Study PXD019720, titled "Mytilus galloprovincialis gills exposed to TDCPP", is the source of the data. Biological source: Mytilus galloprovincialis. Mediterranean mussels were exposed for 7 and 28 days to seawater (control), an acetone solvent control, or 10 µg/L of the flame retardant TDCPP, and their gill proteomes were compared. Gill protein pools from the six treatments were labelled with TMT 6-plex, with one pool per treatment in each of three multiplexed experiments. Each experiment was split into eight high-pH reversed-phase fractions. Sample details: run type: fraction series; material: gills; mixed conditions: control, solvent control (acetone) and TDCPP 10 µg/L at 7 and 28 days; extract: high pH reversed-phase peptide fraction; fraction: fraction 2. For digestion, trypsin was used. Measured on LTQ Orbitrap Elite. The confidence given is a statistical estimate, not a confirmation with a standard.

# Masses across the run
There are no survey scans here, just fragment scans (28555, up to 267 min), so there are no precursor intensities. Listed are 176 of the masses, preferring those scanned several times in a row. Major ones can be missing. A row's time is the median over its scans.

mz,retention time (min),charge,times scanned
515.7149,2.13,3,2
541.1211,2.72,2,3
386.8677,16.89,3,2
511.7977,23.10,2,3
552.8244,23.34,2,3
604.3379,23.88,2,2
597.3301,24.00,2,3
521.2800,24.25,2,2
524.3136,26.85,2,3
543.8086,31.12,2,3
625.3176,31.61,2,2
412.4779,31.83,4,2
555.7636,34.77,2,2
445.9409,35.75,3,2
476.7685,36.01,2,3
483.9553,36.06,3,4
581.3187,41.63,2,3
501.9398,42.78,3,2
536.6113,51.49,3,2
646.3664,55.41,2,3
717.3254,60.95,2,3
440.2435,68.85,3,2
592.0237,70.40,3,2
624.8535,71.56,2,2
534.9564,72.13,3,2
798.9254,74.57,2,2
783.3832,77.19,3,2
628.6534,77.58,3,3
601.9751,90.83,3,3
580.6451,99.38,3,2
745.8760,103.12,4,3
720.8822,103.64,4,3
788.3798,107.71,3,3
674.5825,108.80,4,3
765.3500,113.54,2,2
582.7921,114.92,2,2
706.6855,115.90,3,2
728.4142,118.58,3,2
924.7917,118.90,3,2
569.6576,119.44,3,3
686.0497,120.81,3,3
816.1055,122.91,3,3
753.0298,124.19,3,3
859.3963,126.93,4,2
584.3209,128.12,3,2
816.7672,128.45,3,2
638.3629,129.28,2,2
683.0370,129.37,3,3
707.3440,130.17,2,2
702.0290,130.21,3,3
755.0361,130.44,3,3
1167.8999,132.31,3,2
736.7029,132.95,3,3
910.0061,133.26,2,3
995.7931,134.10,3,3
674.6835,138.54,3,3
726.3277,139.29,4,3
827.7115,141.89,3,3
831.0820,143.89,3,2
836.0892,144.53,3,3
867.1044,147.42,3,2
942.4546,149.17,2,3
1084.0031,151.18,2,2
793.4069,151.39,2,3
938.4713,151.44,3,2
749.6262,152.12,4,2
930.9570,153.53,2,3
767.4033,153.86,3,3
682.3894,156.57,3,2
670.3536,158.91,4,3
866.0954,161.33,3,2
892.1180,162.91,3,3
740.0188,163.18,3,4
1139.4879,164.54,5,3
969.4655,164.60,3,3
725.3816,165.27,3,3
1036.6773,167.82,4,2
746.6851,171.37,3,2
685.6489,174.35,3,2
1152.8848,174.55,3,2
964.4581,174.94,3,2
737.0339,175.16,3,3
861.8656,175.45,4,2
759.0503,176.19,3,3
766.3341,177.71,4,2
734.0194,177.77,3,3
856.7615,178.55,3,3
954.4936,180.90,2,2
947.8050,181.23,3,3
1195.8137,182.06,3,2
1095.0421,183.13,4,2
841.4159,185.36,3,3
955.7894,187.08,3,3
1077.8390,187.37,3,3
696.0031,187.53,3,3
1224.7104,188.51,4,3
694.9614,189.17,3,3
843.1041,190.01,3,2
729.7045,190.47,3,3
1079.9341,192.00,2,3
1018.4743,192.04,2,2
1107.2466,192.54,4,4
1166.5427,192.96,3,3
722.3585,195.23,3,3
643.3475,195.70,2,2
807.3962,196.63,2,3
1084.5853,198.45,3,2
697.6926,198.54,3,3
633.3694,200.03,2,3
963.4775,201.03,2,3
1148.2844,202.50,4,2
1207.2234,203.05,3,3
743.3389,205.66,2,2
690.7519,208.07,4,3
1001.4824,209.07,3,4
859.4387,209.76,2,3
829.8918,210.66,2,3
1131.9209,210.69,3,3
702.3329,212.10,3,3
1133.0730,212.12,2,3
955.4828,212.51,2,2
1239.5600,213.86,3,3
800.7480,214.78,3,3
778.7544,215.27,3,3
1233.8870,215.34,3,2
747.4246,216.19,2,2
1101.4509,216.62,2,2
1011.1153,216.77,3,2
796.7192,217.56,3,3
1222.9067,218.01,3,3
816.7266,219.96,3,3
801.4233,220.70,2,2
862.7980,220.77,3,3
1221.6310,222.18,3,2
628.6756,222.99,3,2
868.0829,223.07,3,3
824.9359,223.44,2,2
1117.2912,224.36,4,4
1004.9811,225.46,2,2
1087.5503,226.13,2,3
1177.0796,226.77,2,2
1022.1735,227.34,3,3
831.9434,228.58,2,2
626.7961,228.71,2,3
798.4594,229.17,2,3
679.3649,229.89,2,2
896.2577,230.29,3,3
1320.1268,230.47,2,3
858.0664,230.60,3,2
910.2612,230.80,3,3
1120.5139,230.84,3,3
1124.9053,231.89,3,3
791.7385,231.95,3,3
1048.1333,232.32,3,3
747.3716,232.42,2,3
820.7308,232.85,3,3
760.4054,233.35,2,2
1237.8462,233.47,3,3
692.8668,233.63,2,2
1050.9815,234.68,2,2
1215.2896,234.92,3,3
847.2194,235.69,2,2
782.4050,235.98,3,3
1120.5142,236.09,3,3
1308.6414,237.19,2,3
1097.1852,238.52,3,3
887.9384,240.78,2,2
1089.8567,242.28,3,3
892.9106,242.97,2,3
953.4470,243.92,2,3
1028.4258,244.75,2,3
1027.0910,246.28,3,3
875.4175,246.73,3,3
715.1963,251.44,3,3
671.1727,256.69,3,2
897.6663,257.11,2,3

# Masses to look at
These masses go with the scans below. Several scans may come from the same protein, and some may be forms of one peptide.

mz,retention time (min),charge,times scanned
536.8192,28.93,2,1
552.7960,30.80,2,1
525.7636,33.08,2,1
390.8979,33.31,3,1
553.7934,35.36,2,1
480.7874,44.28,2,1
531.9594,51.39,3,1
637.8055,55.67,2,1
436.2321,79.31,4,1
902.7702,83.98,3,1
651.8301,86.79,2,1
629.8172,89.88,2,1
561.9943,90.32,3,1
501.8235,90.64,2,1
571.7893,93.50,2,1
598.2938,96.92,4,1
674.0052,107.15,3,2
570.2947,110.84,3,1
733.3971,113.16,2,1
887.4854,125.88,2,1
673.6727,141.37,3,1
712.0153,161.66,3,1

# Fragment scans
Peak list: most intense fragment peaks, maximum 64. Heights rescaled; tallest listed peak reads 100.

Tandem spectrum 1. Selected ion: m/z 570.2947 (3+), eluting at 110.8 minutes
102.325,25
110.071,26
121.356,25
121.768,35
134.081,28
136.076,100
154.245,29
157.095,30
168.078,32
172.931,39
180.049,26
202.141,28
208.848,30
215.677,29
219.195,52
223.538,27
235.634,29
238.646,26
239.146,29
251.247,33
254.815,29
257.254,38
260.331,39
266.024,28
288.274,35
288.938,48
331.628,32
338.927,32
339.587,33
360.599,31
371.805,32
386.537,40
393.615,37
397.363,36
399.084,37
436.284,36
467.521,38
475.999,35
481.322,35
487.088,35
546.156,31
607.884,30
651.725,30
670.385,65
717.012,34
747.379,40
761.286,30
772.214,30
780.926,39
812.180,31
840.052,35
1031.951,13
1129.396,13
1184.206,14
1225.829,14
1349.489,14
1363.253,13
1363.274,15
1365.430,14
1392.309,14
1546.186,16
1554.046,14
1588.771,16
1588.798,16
Proposed peptide: unknown

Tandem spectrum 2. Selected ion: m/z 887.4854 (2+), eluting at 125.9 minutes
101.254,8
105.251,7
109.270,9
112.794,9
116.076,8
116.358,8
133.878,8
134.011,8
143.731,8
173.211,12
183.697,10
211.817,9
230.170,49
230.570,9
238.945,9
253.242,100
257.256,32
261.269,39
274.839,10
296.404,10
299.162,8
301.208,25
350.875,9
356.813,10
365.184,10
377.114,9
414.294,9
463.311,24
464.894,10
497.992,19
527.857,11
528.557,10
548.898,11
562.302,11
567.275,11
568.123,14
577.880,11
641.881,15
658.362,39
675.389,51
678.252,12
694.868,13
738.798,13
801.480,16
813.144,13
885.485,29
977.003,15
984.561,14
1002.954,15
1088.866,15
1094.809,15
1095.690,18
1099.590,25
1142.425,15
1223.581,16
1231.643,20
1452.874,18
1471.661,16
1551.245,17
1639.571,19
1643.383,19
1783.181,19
Proposed peptide: [+229.1629]-AIEDLNVDPDSK[+229.1629] - 99%
Peak annotations: 463.31 (y2 +SK[+229.1629]), 675.39 (y4 +PD), 1231.64 (y9), 301.21 (b1 +[+229.1629]-A), 414.29 (b2 +I), 658.36 (b4 +ED), 885.49 (b6 +LN), 984.56 (b7 +V), 1099.59 (b8 +D), 230.17 (whole tag)

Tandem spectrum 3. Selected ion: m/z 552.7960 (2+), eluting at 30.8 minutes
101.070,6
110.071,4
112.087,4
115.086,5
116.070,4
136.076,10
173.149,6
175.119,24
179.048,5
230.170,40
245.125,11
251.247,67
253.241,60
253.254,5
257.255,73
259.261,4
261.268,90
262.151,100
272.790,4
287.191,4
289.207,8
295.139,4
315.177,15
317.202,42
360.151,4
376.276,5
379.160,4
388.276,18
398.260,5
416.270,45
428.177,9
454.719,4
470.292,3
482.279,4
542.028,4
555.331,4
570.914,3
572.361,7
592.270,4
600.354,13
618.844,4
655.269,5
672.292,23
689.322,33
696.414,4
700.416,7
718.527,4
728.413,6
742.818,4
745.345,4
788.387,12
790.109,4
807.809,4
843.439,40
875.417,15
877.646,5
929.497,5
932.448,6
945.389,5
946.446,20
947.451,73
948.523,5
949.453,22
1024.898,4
Proposed peptide: [+229.1629]-SVPSQDSR - 99%
Peak annotations: 175.12 (y1 +R), 262.15 (y2 +S), 592.27 (y5 +SQD), 689.32 (y6 +P), 788.39 (y7 +V), 317.20 (b1 +[+229.1629]-S), 416.27 (b2 +V), 600.35 (b4 +PS), 728.41 (b5 +Q), 843.44 (b6 +D), 245.13 (y2-NH3), 360.15 (y3-NH3), 672.29 (y6-NH3), 398.26 (b2-H2O), 289.21 (a1), 388.28 (a2), 572.36 (a4), 700.42 (a5), 428.18 (int PSQD), 101.07 (immonium Q), 112.09 (immonium R-NH3), 230.17 (whole tag)

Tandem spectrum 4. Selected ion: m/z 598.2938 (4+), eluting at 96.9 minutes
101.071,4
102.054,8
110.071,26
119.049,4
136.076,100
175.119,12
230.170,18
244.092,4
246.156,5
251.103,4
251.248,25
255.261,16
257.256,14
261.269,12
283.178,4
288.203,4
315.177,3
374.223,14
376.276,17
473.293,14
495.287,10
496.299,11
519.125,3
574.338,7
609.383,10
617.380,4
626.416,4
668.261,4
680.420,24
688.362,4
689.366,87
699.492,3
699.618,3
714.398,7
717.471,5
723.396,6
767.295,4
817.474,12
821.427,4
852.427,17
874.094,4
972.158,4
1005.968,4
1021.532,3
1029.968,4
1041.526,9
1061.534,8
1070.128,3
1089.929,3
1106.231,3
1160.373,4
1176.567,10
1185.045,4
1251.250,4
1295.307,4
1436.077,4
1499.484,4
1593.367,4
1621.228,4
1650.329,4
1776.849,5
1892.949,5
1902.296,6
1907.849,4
Proposed peptide: [+229.1629]-SGVTDYYAQDDEHALHIAR - 99%
Peak annotations: 175.12 (y1 +R), 246.16 (y2 +A), 496.30 (y4 +HI), 609.38 (y5 +L), 680.42 (y6 +A), 817.47 (y7 +H), 1061.53 (y9 +DE), 1176.57 (y10 +D), 374.22 (b2 +[+229.1629]-SG), 473.29 (b3 +V), 574.34 (b4 +T), 689.37 (b5 +D), 852.43 (b6 +Y), 244.09 (int QD), 101.07 (immonium Q), 102.05 (immonium E), 110.07 (immonium H), 136.08 (immonium Y), 230.17 (whole tag)

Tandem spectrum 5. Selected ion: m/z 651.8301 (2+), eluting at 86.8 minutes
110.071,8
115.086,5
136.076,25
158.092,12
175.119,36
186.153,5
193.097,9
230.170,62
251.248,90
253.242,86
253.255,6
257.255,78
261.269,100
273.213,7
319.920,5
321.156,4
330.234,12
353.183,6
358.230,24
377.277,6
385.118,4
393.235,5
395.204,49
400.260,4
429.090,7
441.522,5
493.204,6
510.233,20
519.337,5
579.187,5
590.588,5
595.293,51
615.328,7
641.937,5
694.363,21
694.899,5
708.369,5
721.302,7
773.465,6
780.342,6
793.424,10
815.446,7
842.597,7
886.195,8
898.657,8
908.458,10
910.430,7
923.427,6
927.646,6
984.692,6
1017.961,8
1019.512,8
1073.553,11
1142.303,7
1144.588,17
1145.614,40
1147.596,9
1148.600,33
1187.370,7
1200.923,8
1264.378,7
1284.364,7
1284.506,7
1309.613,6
Proposed peptide: [+229.1629]-YSDVVN[+0.9840]GYR - 99%
Peak annotations: 175.12 (y1 +R), 395.20 (y3 +GY), 510.23 (y4 +N[+0.9840]), 708.37 (y6 +VV), 910.43 (y8 +SD), 393.24 (b1 +[+229.1629]-Y), 595.29 (b3 +SD), 694.36 (b4 +V), 793.42 (b5 +V), 908.46 (b6 +N[+0.9840]), 158.09 (y1-NH3), 321.16 (y2-NH3), 493.20 (y4-NH3), 136.08 (immonium Y), 230.17 (whole tag)

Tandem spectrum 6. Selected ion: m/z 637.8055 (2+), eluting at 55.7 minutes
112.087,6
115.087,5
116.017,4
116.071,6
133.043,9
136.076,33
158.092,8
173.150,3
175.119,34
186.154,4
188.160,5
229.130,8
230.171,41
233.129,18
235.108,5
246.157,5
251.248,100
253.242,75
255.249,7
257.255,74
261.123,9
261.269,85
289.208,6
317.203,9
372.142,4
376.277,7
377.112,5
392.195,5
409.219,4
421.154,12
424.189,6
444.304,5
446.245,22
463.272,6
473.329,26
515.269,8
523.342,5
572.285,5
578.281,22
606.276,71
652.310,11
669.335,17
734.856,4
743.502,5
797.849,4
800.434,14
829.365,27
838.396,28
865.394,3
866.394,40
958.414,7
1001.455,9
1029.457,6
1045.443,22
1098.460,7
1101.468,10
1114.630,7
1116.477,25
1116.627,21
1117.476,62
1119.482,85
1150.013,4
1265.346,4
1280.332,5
Proposed peptide: [+229.1629]-SEC[+57.0215]PYYAR - 99%
Peak annotations: 175.12 (y1 +R), 246.16 (y2 +A), 409.22 (y3 +Y), 572.29 (y4 +Y), 669.34 (y5 +P), 829.37 (y6 +C[+57.0215]), 958.41 (y7 +E), 317.20 (b1 +[+229.1629]-S), 446.25 (b2 +E), 606.28 (b3 +C[+57.0215]), 866.39 (b5 +PY), 1029.46 (b6 +Y), 158.09 (y1-NH3), 229.13 (y2-NH3), 392.20 (y3-NH3), 652.31 (y5-NH3), 289.21 (a1), 578.28 (a3), 838.40 (a5), 1001.46 (a6), 421.15 (int C[+57.0215]PY), 424.19 (int PYY), 112.09 (immonium R-NH3), 133.04 (immonium C(cam)), 136.08 (immonium Y), 230.17 (whole tag)

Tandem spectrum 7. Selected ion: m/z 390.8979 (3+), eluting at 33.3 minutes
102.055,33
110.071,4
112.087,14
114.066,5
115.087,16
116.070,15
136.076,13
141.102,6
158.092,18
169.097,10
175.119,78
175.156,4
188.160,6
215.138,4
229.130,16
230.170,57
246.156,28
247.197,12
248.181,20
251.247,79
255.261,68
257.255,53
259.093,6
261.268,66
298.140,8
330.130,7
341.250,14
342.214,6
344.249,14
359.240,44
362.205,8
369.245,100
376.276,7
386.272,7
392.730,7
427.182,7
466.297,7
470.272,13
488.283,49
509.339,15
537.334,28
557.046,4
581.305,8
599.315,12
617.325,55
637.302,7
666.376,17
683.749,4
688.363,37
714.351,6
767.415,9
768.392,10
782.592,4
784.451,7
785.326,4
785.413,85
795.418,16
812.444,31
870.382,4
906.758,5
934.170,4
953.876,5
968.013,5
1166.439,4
Proposed peptide: [+229.1629]-RPAEELAR - 99%
Peak annotations: 175.12 (y1 +R), 246.16 (y2 +A), 359.24 (y3 +L), 488.28 (y4 +E), 617.33 (y5 +E), 688.36 (y6 +A), 785.41 (y7 +P), 386.27 (b1 +[+229.1629]-R), 812.44 (b5), 158.09 (y1-NH3), 229.13 (y2-NH3), 342.21 (y3-NH3), 470.27 (y4-H2O), 599.32 (y5-H2O), 768.39 (y7-NH3), 466.30 (b2-NH3), 537.33 (b3-NH3), 666.38 (b4-NH3), 795.42 (b5-NH3), 784.45 (a5), 141.10 (int PA-CO), 169.10 (int PA), 259.09 (int EE), 298.14 (int PAE), 330.13 (int AEE), 427.18 (int PAEE), 102.06 (immonium E), 112.09 (immonium R-NH3), 230.17 (whole tag)

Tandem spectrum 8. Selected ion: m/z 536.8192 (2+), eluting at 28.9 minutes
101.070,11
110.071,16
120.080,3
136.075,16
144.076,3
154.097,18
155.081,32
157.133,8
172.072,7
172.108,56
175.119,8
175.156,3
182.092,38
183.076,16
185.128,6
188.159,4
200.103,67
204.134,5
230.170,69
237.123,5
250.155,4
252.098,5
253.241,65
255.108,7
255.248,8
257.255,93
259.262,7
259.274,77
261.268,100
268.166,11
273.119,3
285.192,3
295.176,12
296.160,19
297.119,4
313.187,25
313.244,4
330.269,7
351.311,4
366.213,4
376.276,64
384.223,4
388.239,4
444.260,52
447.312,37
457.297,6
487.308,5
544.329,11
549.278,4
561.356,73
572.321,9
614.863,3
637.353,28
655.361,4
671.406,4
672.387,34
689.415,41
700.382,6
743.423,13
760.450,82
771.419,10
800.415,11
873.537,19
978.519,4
Proposed peptide: QAIAQNAK[+229.1629] - 99%
Peak annotations: 376.28 (y1 +K[+229.1629]), 447.31 (y2 +A), 561.36 (y3 +N), 689.42 (y4 +Q), 760.45 (y5 +A), 873.54 (y6 +I), 200.10 (b2 +QA), 313.19 (b3 +I), 384.22 (b4 +A), 544.33 (y3-NH3), 671.41 (y4-H2O), 672.39 (y4-NH3), 743.42 (y5-NH3), 182.09 (b2-H2O), 183.08 (b2-NH3), 295.18 (b3-H2O), 296.16 (b3-NH3), 366.21 (b4-H2O), 101.07 (a1), 172.11 (a2), 285.19 (a3), 157.13 (int AI-CO), 185.13 (int AI), 230.17 (whole tag)

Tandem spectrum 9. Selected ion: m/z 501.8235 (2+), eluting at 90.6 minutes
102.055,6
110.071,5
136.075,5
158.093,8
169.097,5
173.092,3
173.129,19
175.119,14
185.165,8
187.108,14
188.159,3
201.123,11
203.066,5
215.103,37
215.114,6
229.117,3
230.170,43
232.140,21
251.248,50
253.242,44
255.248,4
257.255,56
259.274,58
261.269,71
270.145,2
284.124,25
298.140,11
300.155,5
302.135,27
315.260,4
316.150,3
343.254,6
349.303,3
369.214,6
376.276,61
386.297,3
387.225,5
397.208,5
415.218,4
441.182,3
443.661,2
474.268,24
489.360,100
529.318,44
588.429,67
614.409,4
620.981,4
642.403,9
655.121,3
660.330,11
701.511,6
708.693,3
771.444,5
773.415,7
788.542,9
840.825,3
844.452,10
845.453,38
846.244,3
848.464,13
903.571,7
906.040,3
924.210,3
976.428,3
Proposed peptide: VDSLVIK[+229.1629] - 95%
Peak annotations: 376.28 (y1 +K[+229.1629]), 489.36 (y2 +I), 588.43 (y3 +V), 701.51 (y4 +L), 788.54 (y5 +S), 903.57 (y6 +D), 215.10 (b2 +VD), 302.14 (b3 +S), 415.22 (b4 +L), 284.12 (b3-H2O), 397.21 (b4-H2O), 187.11 (a2), 387.23 (a4), 298.14 (int DSL-H2O), 316.15 (int DSL), 230.17 (whole tag)

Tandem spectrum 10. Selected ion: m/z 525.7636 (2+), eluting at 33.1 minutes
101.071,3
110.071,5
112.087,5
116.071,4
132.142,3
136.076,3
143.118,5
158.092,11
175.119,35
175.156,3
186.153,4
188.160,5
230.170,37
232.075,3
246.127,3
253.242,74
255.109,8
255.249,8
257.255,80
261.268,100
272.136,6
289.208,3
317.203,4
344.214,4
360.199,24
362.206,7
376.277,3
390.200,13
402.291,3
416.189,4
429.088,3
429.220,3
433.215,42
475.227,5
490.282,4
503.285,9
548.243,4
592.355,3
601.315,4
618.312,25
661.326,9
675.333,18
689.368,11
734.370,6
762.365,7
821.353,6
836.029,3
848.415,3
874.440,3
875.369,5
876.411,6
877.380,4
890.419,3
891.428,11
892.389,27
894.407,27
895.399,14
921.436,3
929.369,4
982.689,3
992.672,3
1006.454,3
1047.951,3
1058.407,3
Proposed peptide: [+229.1629]-C[+57.0215]LDGSNR - 99%
Peak annotations: 175.12 (y1 +R), 433.22 (y4 +GSN), 548.24 (y5 +D), 661.33 (y6 +L), 390.20 (b1 +[+229.1629]-C[+57.0215]), 503.29 (b2 +L), 618.31 (b3 +D), 675.33 (b4 +G), 762.37 (b5 +S), 876.41 (b6 +N), 158.09 (y1-NH3), 272.14 (y2-NH3), 416.19 (y4-NH3), 362.21 (a1), 734.37 (a5), 848.42 (a6), 112.09 (immonium R-NH3), 230.17 (whole tag)

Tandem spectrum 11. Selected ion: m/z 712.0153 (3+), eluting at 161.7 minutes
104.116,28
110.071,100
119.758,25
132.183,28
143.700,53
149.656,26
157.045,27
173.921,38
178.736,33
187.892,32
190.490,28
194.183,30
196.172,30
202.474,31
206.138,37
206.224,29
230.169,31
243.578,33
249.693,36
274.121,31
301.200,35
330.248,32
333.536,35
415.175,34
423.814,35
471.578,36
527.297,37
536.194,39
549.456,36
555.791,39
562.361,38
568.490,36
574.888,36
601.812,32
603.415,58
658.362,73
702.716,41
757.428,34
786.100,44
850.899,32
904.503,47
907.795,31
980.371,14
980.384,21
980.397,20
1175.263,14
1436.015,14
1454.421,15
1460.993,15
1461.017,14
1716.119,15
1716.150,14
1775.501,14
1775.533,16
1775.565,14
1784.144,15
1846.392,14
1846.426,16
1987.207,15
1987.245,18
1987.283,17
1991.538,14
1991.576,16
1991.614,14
Proposed peptide: [+229.1629]-LEADVFHLPYDAEDDR - 40% or something else - 60%
Peak annotations: 980.40 (y8), 658.36 (b4), 757.43 (b5 +V), 904.50 (b6 +F), 110.07 (immonium H), 230.17 (whole tag)

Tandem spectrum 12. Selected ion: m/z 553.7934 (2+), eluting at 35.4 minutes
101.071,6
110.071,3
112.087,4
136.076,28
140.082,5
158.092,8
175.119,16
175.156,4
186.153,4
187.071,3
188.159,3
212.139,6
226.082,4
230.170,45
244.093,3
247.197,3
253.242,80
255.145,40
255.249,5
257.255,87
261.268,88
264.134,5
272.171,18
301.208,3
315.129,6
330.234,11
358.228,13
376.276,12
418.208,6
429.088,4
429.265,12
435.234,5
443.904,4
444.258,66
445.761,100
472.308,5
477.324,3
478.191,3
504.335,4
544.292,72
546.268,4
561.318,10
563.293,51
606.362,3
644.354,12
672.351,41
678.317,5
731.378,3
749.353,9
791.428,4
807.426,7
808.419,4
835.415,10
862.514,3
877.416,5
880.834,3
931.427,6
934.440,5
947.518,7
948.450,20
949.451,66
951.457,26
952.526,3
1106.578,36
Proposed peptide: [+229.1629]-QADQYPR - 95%
Peak annotations: 175.12 (y1 +R), 272.17 (y2 +P), 435.23 (y3 +Y), 563.29 (y4 +Q), 678.32 (y5 +D), 749.35 (y6 +A), 358.23 (b1 +[+229.1629]-Q), 429.27 (b2 +A), 544.29 (b3 +D), 672.35 (b4 +Q), 835.42 (b5 +Y), 158.09 (y1-NH3), 255.15 (y2-NH3), 418.21 (y3-NH3), 546.27 (y4-NH3), 330.23 (a1), 644.35 (a4), 1106.58 (precursor), 315.13 (int ADQ), 478.19 (int ADQY), 101.07 (immonium Q), 112.09 (immonium R-NH3), 136.08 (immonium Y), 230.17 (whole tag)

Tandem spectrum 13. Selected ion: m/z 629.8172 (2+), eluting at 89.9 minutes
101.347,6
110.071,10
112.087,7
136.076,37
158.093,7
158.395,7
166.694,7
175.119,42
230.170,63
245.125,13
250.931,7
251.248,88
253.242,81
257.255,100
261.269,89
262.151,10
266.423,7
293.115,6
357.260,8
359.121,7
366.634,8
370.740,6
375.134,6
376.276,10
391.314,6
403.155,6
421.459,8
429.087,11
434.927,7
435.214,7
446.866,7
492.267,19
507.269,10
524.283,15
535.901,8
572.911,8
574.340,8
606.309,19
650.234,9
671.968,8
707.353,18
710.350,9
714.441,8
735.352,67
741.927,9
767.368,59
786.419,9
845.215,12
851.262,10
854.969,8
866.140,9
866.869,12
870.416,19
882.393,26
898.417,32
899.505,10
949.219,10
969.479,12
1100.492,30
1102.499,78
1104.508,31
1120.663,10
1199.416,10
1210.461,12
Proposed peptide: [+229.1629]-FDGGEYVSR - 99%
Peak annotations: 175.12 (y1 +R), 262.15 (y2 +S), 524.28 (y4 +YV), 710.35 (y6 +GE), 767.37 (y7 +G), 882.39 (y8 +D), 492.27 (b2 +[+229.1629]-FD), 606.31 (b4 +GG), 735.35 (b5 +E), 898.42 (b6 +Y), 158.09 (y1-NH3), 245.13 (y2-NH3), 707.35 (a5), 870.42 (a6), 359.12 (int DGGE), 112.09 (immonium R-NH3), 136.08 (immonium Y), 230.17 (whole tag)

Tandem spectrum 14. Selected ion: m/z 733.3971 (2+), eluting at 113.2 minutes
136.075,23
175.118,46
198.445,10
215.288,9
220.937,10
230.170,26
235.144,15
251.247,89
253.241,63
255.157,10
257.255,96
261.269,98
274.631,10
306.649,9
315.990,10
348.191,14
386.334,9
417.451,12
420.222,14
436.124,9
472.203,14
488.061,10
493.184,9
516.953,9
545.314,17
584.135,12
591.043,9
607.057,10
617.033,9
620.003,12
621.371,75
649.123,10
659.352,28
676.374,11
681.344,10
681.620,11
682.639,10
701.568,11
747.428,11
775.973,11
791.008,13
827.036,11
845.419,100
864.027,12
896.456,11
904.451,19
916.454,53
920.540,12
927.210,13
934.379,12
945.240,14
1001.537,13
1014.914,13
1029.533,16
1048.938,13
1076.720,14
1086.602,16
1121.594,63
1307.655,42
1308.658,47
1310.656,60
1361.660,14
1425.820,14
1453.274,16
Proposed peptide: [+229.1629]-DSLNADAIYVR - 99%
Peak annotations: 175.12 (y1 +R), 621.37 (y5), 1121.59 (y10), 545.31 (b3 +[+229.1629]-DSL), 659.35 (b4 +N), 845.42 (b6 +AD), 916.45 (b7 +A), 1029.53 (b8 +I), 420.22 (y3-NH3), 904.45 (y8-NH3), 348.19 (int AIY), 136.08 (immonium Y), 230.17 (whole tag)

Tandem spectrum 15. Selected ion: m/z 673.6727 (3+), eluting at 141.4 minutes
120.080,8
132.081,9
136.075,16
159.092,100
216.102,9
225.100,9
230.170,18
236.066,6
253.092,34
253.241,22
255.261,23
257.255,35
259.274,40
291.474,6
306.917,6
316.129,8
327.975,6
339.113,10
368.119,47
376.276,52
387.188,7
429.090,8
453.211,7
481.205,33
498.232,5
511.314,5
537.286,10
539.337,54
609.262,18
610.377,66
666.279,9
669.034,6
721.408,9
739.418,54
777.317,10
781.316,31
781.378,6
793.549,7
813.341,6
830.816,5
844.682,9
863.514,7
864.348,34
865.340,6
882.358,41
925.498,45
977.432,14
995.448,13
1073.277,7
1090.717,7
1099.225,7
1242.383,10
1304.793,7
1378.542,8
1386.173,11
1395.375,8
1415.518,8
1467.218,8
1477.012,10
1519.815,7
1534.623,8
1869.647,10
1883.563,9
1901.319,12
Proposed peptide: unassigned

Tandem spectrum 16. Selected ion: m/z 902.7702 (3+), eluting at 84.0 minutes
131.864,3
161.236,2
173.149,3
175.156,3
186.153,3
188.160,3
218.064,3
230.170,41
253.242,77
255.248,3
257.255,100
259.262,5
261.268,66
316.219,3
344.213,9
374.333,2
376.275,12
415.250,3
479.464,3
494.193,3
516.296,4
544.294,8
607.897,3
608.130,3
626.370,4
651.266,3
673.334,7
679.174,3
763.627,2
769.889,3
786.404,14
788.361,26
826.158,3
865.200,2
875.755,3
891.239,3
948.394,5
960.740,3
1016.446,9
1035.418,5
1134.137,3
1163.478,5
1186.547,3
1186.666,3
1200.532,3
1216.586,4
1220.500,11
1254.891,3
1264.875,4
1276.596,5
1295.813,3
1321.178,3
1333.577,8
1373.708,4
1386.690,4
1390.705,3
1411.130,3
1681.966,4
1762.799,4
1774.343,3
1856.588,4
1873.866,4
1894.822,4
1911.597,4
Proposed peptide: [+229.1629]-NAEEDC[+57.0215]SQGIK[+229.1629]DDC[+57.0215]SYK[+229.1629] - 99%
Peak annotations: 376.28 (y1 +K[+229.1629]), 626.37 (y3 +SY), 786.40 (y4 +C[+57.0215]), 1016.45 (y6 +DD), 1373.71 (y7 +K[+229.1629]), 344.21 (b1 +[+229.1629]-N), 415.25 (b2 +A), 544.29 (b3 +E), 673.33 (b4 +E), 788.36 (b5 +D), 948.39 (b6 +C[+57.0215]), 1035.42 (b7 +S), 1163.48 (b8 +Q), 1220.50 (b9 +G), 1333.58 (b10 +I), 316.22 (a1), 516.30 (a3), 230.17 (whole tag)

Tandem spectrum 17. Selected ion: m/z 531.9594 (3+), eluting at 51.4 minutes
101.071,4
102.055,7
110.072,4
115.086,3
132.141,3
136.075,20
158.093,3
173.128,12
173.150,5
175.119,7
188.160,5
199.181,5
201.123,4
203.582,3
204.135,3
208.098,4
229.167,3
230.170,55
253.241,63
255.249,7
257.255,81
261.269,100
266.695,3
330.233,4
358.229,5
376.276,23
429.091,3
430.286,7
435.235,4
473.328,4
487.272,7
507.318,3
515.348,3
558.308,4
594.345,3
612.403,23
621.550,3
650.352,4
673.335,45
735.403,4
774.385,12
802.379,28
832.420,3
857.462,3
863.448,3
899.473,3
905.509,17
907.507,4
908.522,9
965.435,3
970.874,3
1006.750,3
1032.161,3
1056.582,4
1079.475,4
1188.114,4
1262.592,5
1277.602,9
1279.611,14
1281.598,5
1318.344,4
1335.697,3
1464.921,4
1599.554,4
Proposed peptide: [+229.1629]-QEADEYPRK[+229.1629] - 98%
Peak annotations: 376.28 (y1 +K[+229.1629]), 266.70 (y2++ +R), 358.23 (b1 +[+229.1629]-Q), 487.27 (b2 +E), 558.31 (b3 +A), 673.34 (b4 +D), 802.38 (b5 +E), 965.44 (b6 +Y), 515.35 (y2-NH3), 612.40 (y3-NH3), 330.23 (a1), 774.39 (a5), 101.07 (immonium Q), 102.06 (immonium E), 136.08 (immonium Y), 230.17 (whole tag)

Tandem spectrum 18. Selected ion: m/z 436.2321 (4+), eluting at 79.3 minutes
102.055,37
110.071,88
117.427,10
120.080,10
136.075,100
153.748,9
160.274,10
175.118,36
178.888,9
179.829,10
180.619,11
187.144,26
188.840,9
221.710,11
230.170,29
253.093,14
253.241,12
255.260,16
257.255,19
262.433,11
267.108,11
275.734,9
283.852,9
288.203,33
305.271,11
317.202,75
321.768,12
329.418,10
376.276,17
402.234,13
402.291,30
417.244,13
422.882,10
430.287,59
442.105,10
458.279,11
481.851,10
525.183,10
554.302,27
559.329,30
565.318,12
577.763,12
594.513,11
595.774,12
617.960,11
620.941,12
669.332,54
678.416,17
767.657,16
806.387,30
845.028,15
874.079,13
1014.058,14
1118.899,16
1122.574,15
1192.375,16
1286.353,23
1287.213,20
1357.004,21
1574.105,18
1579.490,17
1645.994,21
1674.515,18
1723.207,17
Proposed peptide: [+229.1629]-SLEYTIHDHELR - 99%
Peak annotations: 175.12 (y1 +R), 288.20 (y2 +L), 417.24 (y3 +E), 554.30 (y4 +H), 669.33 (y5 +D), 806.39 (y6 +H), 317.20 (b1 +[+229.1629]-S), 430.29 (b2 +L), 559.33 (b3 +E), 402.29 (a2), 253.09 (int HD), 267.11 (int HE), 102.06 (immonium E), 110.07 (immonium H), 136.08 (immonium Y), 230.17 (whole tag)

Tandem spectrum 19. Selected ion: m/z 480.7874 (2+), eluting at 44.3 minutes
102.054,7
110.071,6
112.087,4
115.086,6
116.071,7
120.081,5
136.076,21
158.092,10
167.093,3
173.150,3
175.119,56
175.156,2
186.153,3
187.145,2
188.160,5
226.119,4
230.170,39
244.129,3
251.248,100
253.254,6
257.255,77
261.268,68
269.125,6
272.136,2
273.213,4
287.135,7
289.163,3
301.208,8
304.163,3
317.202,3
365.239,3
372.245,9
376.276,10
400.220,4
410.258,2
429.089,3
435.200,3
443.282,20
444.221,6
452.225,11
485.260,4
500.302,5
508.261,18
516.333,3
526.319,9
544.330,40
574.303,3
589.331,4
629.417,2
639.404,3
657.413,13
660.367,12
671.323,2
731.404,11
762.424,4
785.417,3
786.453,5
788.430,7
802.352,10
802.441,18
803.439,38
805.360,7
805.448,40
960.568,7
Proposed peptide: [+229.1629]-AAATLER - 90%
Peak annotations: 175.12 (y1 +R), 304.16 (y2 +E), 589.33 (y5 +ATL), 660.37 (y6 +A), 301.21 (b1 +[+229.1629]-A), 372.25 (b2 +A), 443.28 (b3 +A), 544.33 (b4 +T), 657.41 (b5 +L), 786.45 (b6 +E), 158.09 (y1-NH3), 287.14 (y2-NH3), 400.22 (y3-NH3), 526.32 (b4-H2O), 639.40 (b5-H2O), 273.21 (a1), 516.33 (a4), 629.42 (a5), 960.57 (precursor), 226.12 (int AAT-H2O), 244.13 (int AAT), 102.05 (immonium E), 112.09 (immonium R-NH3), 230.17 (whole tag)

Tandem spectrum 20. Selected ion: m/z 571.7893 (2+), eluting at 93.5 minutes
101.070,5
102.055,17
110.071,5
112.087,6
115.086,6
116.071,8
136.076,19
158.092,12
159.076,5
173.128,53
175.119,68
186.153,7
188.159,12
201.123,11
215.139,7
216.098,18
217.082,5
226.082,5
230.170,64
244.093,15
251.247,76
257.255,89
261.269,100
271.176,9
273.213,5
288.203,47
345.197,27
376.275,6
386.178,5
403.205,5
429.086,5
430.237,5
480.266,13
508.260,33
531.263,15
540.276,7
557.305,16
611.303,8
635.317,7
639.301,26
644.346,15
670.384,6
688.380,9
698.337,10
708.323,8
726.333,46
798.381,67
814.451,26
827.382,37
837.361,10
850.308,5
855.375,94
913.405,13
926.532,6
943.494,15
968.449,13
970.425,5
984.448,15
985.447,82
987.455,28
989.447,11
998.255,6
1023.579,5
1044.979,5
Proposed peptide: [+229.1629]-DYMSEIR - 75% or something else - 25%
Peak annotations: 175.12 (y1 +R), 288.20 (y2 +I), 635.32 (y5 +MSE), 798.38 (y6 +Y), 345.20 (b1 +[+229.1629]-D), 508.26 (b2 +Y), 639.30 (b3 +M), 726.33 (b4 +S), 855.38 (b5 +E), 968.45 (b6 +I), 158.09 (y1-NH3), 271.18 (y2-NH3), 708.32 (b4-H2O), 837.36 (b5-H2O), 480.27 (a2), 611.30 (a3), 698.34 (a4), 827.38 (a5), 102.06 (immonium E), 112.09 (immonium R-NH3), 136.08 (immonium Y), 230.17 (whole tag)

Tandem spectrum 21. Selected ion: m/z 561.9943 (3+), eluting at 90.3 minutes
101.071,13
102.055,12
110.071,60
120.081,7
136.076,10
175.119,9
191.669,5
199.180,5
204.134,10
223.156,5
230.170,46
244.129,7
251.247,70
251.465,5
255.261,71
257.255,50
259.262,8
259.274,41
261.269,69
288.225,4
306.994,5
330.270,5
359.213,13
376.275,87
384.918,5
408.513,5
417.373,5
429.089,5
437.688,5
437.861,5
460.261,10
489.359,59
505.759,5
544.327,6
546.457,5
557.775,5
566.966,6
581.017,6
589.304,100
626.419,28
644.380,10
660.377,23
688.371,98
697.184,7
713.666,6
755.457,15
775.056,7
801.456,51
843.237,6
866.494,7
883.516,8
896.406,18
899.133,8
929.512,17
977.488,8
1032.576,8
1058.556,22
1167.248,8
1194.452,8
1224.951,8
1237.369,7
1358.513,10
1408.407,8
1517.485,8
Proposed peptide: [+229.1629]-ETEVLQEHIK[+229.1629] - 99%
Peak annotations: 376.28 (y1 +K[+229.1629]), 489.36 (y2 +I), 626.42 (y3 +H), 755.46 (y4 +E), 883.52 (y5 +Q), 359.21 (b1 +[+229.1629]-E), 460.26 (b2 +T), 589.30 (b3 +E), 688.37 (b4 +V), 801.46 (b5 +L), 929.51 (b6 +Q), 1058.56 (b7 +E), 866.49 (y5-NH3), 660.38 (a4), 101.07 (immonium Q), 102.06 (immonium E), 110.07 (immonium H), 230.17 (whole tag)

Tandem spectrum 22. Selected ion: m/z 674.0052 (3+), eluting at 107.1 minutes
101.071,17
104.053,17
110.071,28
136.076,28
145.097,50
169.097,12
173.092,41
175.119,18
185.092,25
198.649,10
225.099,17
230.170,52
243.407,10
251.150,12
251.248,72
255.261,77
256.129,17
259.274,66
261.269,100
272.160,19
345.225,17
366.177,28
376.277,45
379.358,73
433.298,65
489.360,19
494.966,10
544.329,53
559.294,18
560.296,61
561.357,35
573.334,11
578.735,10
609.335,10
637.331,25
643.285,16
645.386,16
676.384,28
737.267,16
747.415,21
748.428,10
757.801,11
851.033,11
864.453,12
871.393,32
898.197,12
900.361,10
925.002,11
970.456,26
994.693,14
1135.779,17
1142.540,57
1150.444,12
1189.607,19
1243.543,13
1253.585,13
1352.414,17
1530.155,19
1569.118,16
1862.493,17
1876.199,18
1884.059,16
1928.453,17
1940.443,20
Proposed peptide: TAVIDHLNYDMADQGK[+229.1629] - 99%
Peak annotations: 376.28 (y1 +K[+229.1629]), 433.30 (y2 +G), 561.36 (y3 +Q), 676.38 (y4 +D), 747.42 (y5 +A), 173.09 (b2 +TA), 272.16 (b3 +V), 637.33 (b6 +IDH), 864.45 (b8 +LN), 1142.54 (b10 +YD), 544.33 (y3-NH3), 1253.59 (y9-NH3), 145.10 (a2), 609.34 (a6), 366.18 (int IDH), 101.07 (immonium Q), 104.05 (immonium M), 110.07 (immonium H), 136.08 (immonium Y), 230.17 (whole tag)

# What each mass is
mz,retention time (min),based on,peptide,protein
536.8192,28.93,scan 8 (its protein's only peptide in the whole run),QAIAQNAK[+229.1629],VWFA domain-containing protein (A0A8B6HIP6) (rests on one peptide)
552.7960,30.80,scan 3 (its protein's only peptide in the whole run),[+229.1629]-SVPSQDSR,Anion exchange protein (A0A8B6E9R8) (rests on one peptide)
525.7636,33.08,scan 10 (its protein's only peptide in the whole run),[+229.1629]-C[+57.0215]LDGSNR,Uncharacterized protein (A0A8B6ERI4) (rests on one peptide)
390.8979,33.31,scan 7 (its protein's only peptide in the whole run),[+229.1629]-RPAEELAR,Cilia- and flagella-associated protein 70 (A0A8B6DL90) (rests on one peptide)
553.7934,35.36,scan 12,[+229.1629]-QADQYPR,a variant or close relative of Uncharacterized protein (A0A8B6DSF9)
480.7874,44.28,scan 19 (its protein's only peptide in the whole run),[+229.1629]-AAATLER,Solute carrier family 8 (Sodium/calcium exchanger) (A0A8B6D566) (rests on one peptide)
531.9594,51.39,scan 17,[+229.1629]-QEADEYPRK[+229.1629],Uncharacterized protein (A0A8B6DSF9)
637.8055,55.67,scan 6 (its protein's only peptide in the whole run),[+229.1629]-SEC[+57.0215]PYYAR,"Malate dehydrogenase, cytoplasmic (A0A8B6C578) (rests on one peptide)"
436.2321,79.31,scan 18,[+229.1629]-SLEYTIHDHELR,Structural maintenance of chromosomes protein 3 (A0A8B6GUQ1)
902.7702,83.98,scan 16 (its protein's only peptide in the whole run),[+229.1629]-NAEEDC[+57.0215]SQGIK[+229.1629]DDC[+57.0215]SYK[+229.1629],Uncharacterized protein (A0A8B6C7Z7) (rests on one peptide)
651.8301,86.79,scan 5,[+229.1629]-YSDVVN[+0.9840]GYR,Structural maintenance of chromosomes protein 3 (A0A8B6GUQ1)
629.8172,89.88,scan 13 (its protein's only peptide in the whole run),[+229.1629]-FDGGEYVSR,"2,4-dienoyl-CoA reductase, mitochondrial (A0A8B6F3D1) (rests on one peptide)"
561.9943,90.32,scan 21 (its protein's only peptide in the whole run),[+229.1629]-ETEVLQEHIK[+229.1629],Tripartite motif-containing protein 33 (A0A8B6HN98) (rests on one peptide)
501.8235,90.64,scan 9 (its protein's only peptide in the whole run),VDSLVIK[+229.1629],Galectin (A0A0C5Q4G0) (rests on one peptide)
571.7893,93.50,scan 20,[+229.1629]-DYMSEIR (uncertain),"glutamine--fructose-6-phosphate transaminase (isomerizing) (A0A8B6EZL0), if the peptide is right"
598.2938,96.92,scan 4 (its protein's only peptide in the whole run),[+229.1629]-SGVTDYYAQDDEHALHIAR,methylcrotonoyl-CoA carboxylase (A0A8B6HAN5) (rests on one peptide)
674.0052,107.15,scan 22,TAVIDHLNYDMADQGK[+229.1629],Dolichyl-diphosphooligosaccharide--protein glycosyltransferase 48 kDa subunit (A0A8B6EYM9)
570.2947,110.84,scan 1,unknown,-
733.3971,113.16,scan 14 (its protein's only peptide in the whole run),[+229.1629]-DSLNADAIYVR,DnaJ homolog subfamily C member 7 (A0A8B6FTQ0) (rests on one peptide)
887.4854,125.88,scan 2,[+229.1629]-AIEDLNVDPDSK[+229.1629],Metalloendopeptidase (A0A8B6HP21)
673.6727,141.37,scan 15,unknown,-
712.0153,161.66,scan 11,[+229.1629]-LEADVFHLPYDAEDDR (only a guess),"Metalloendopeptidase (A0A8B6HP21), if the peptide is right"

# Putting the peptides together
- Scans 5 and 18: 2 peptides of Structural maintenance of chromosomes protein 3 (MGAL_10B008175, A0A8B6GUQ1). These scans cover residues 222-233 and 525-533 of its 962 residues.
- Scans 12 and 17: 2 peptides of Uncharacterized protein (MGAL_10B086648, A0A8B6DSF9) or of its close relatives.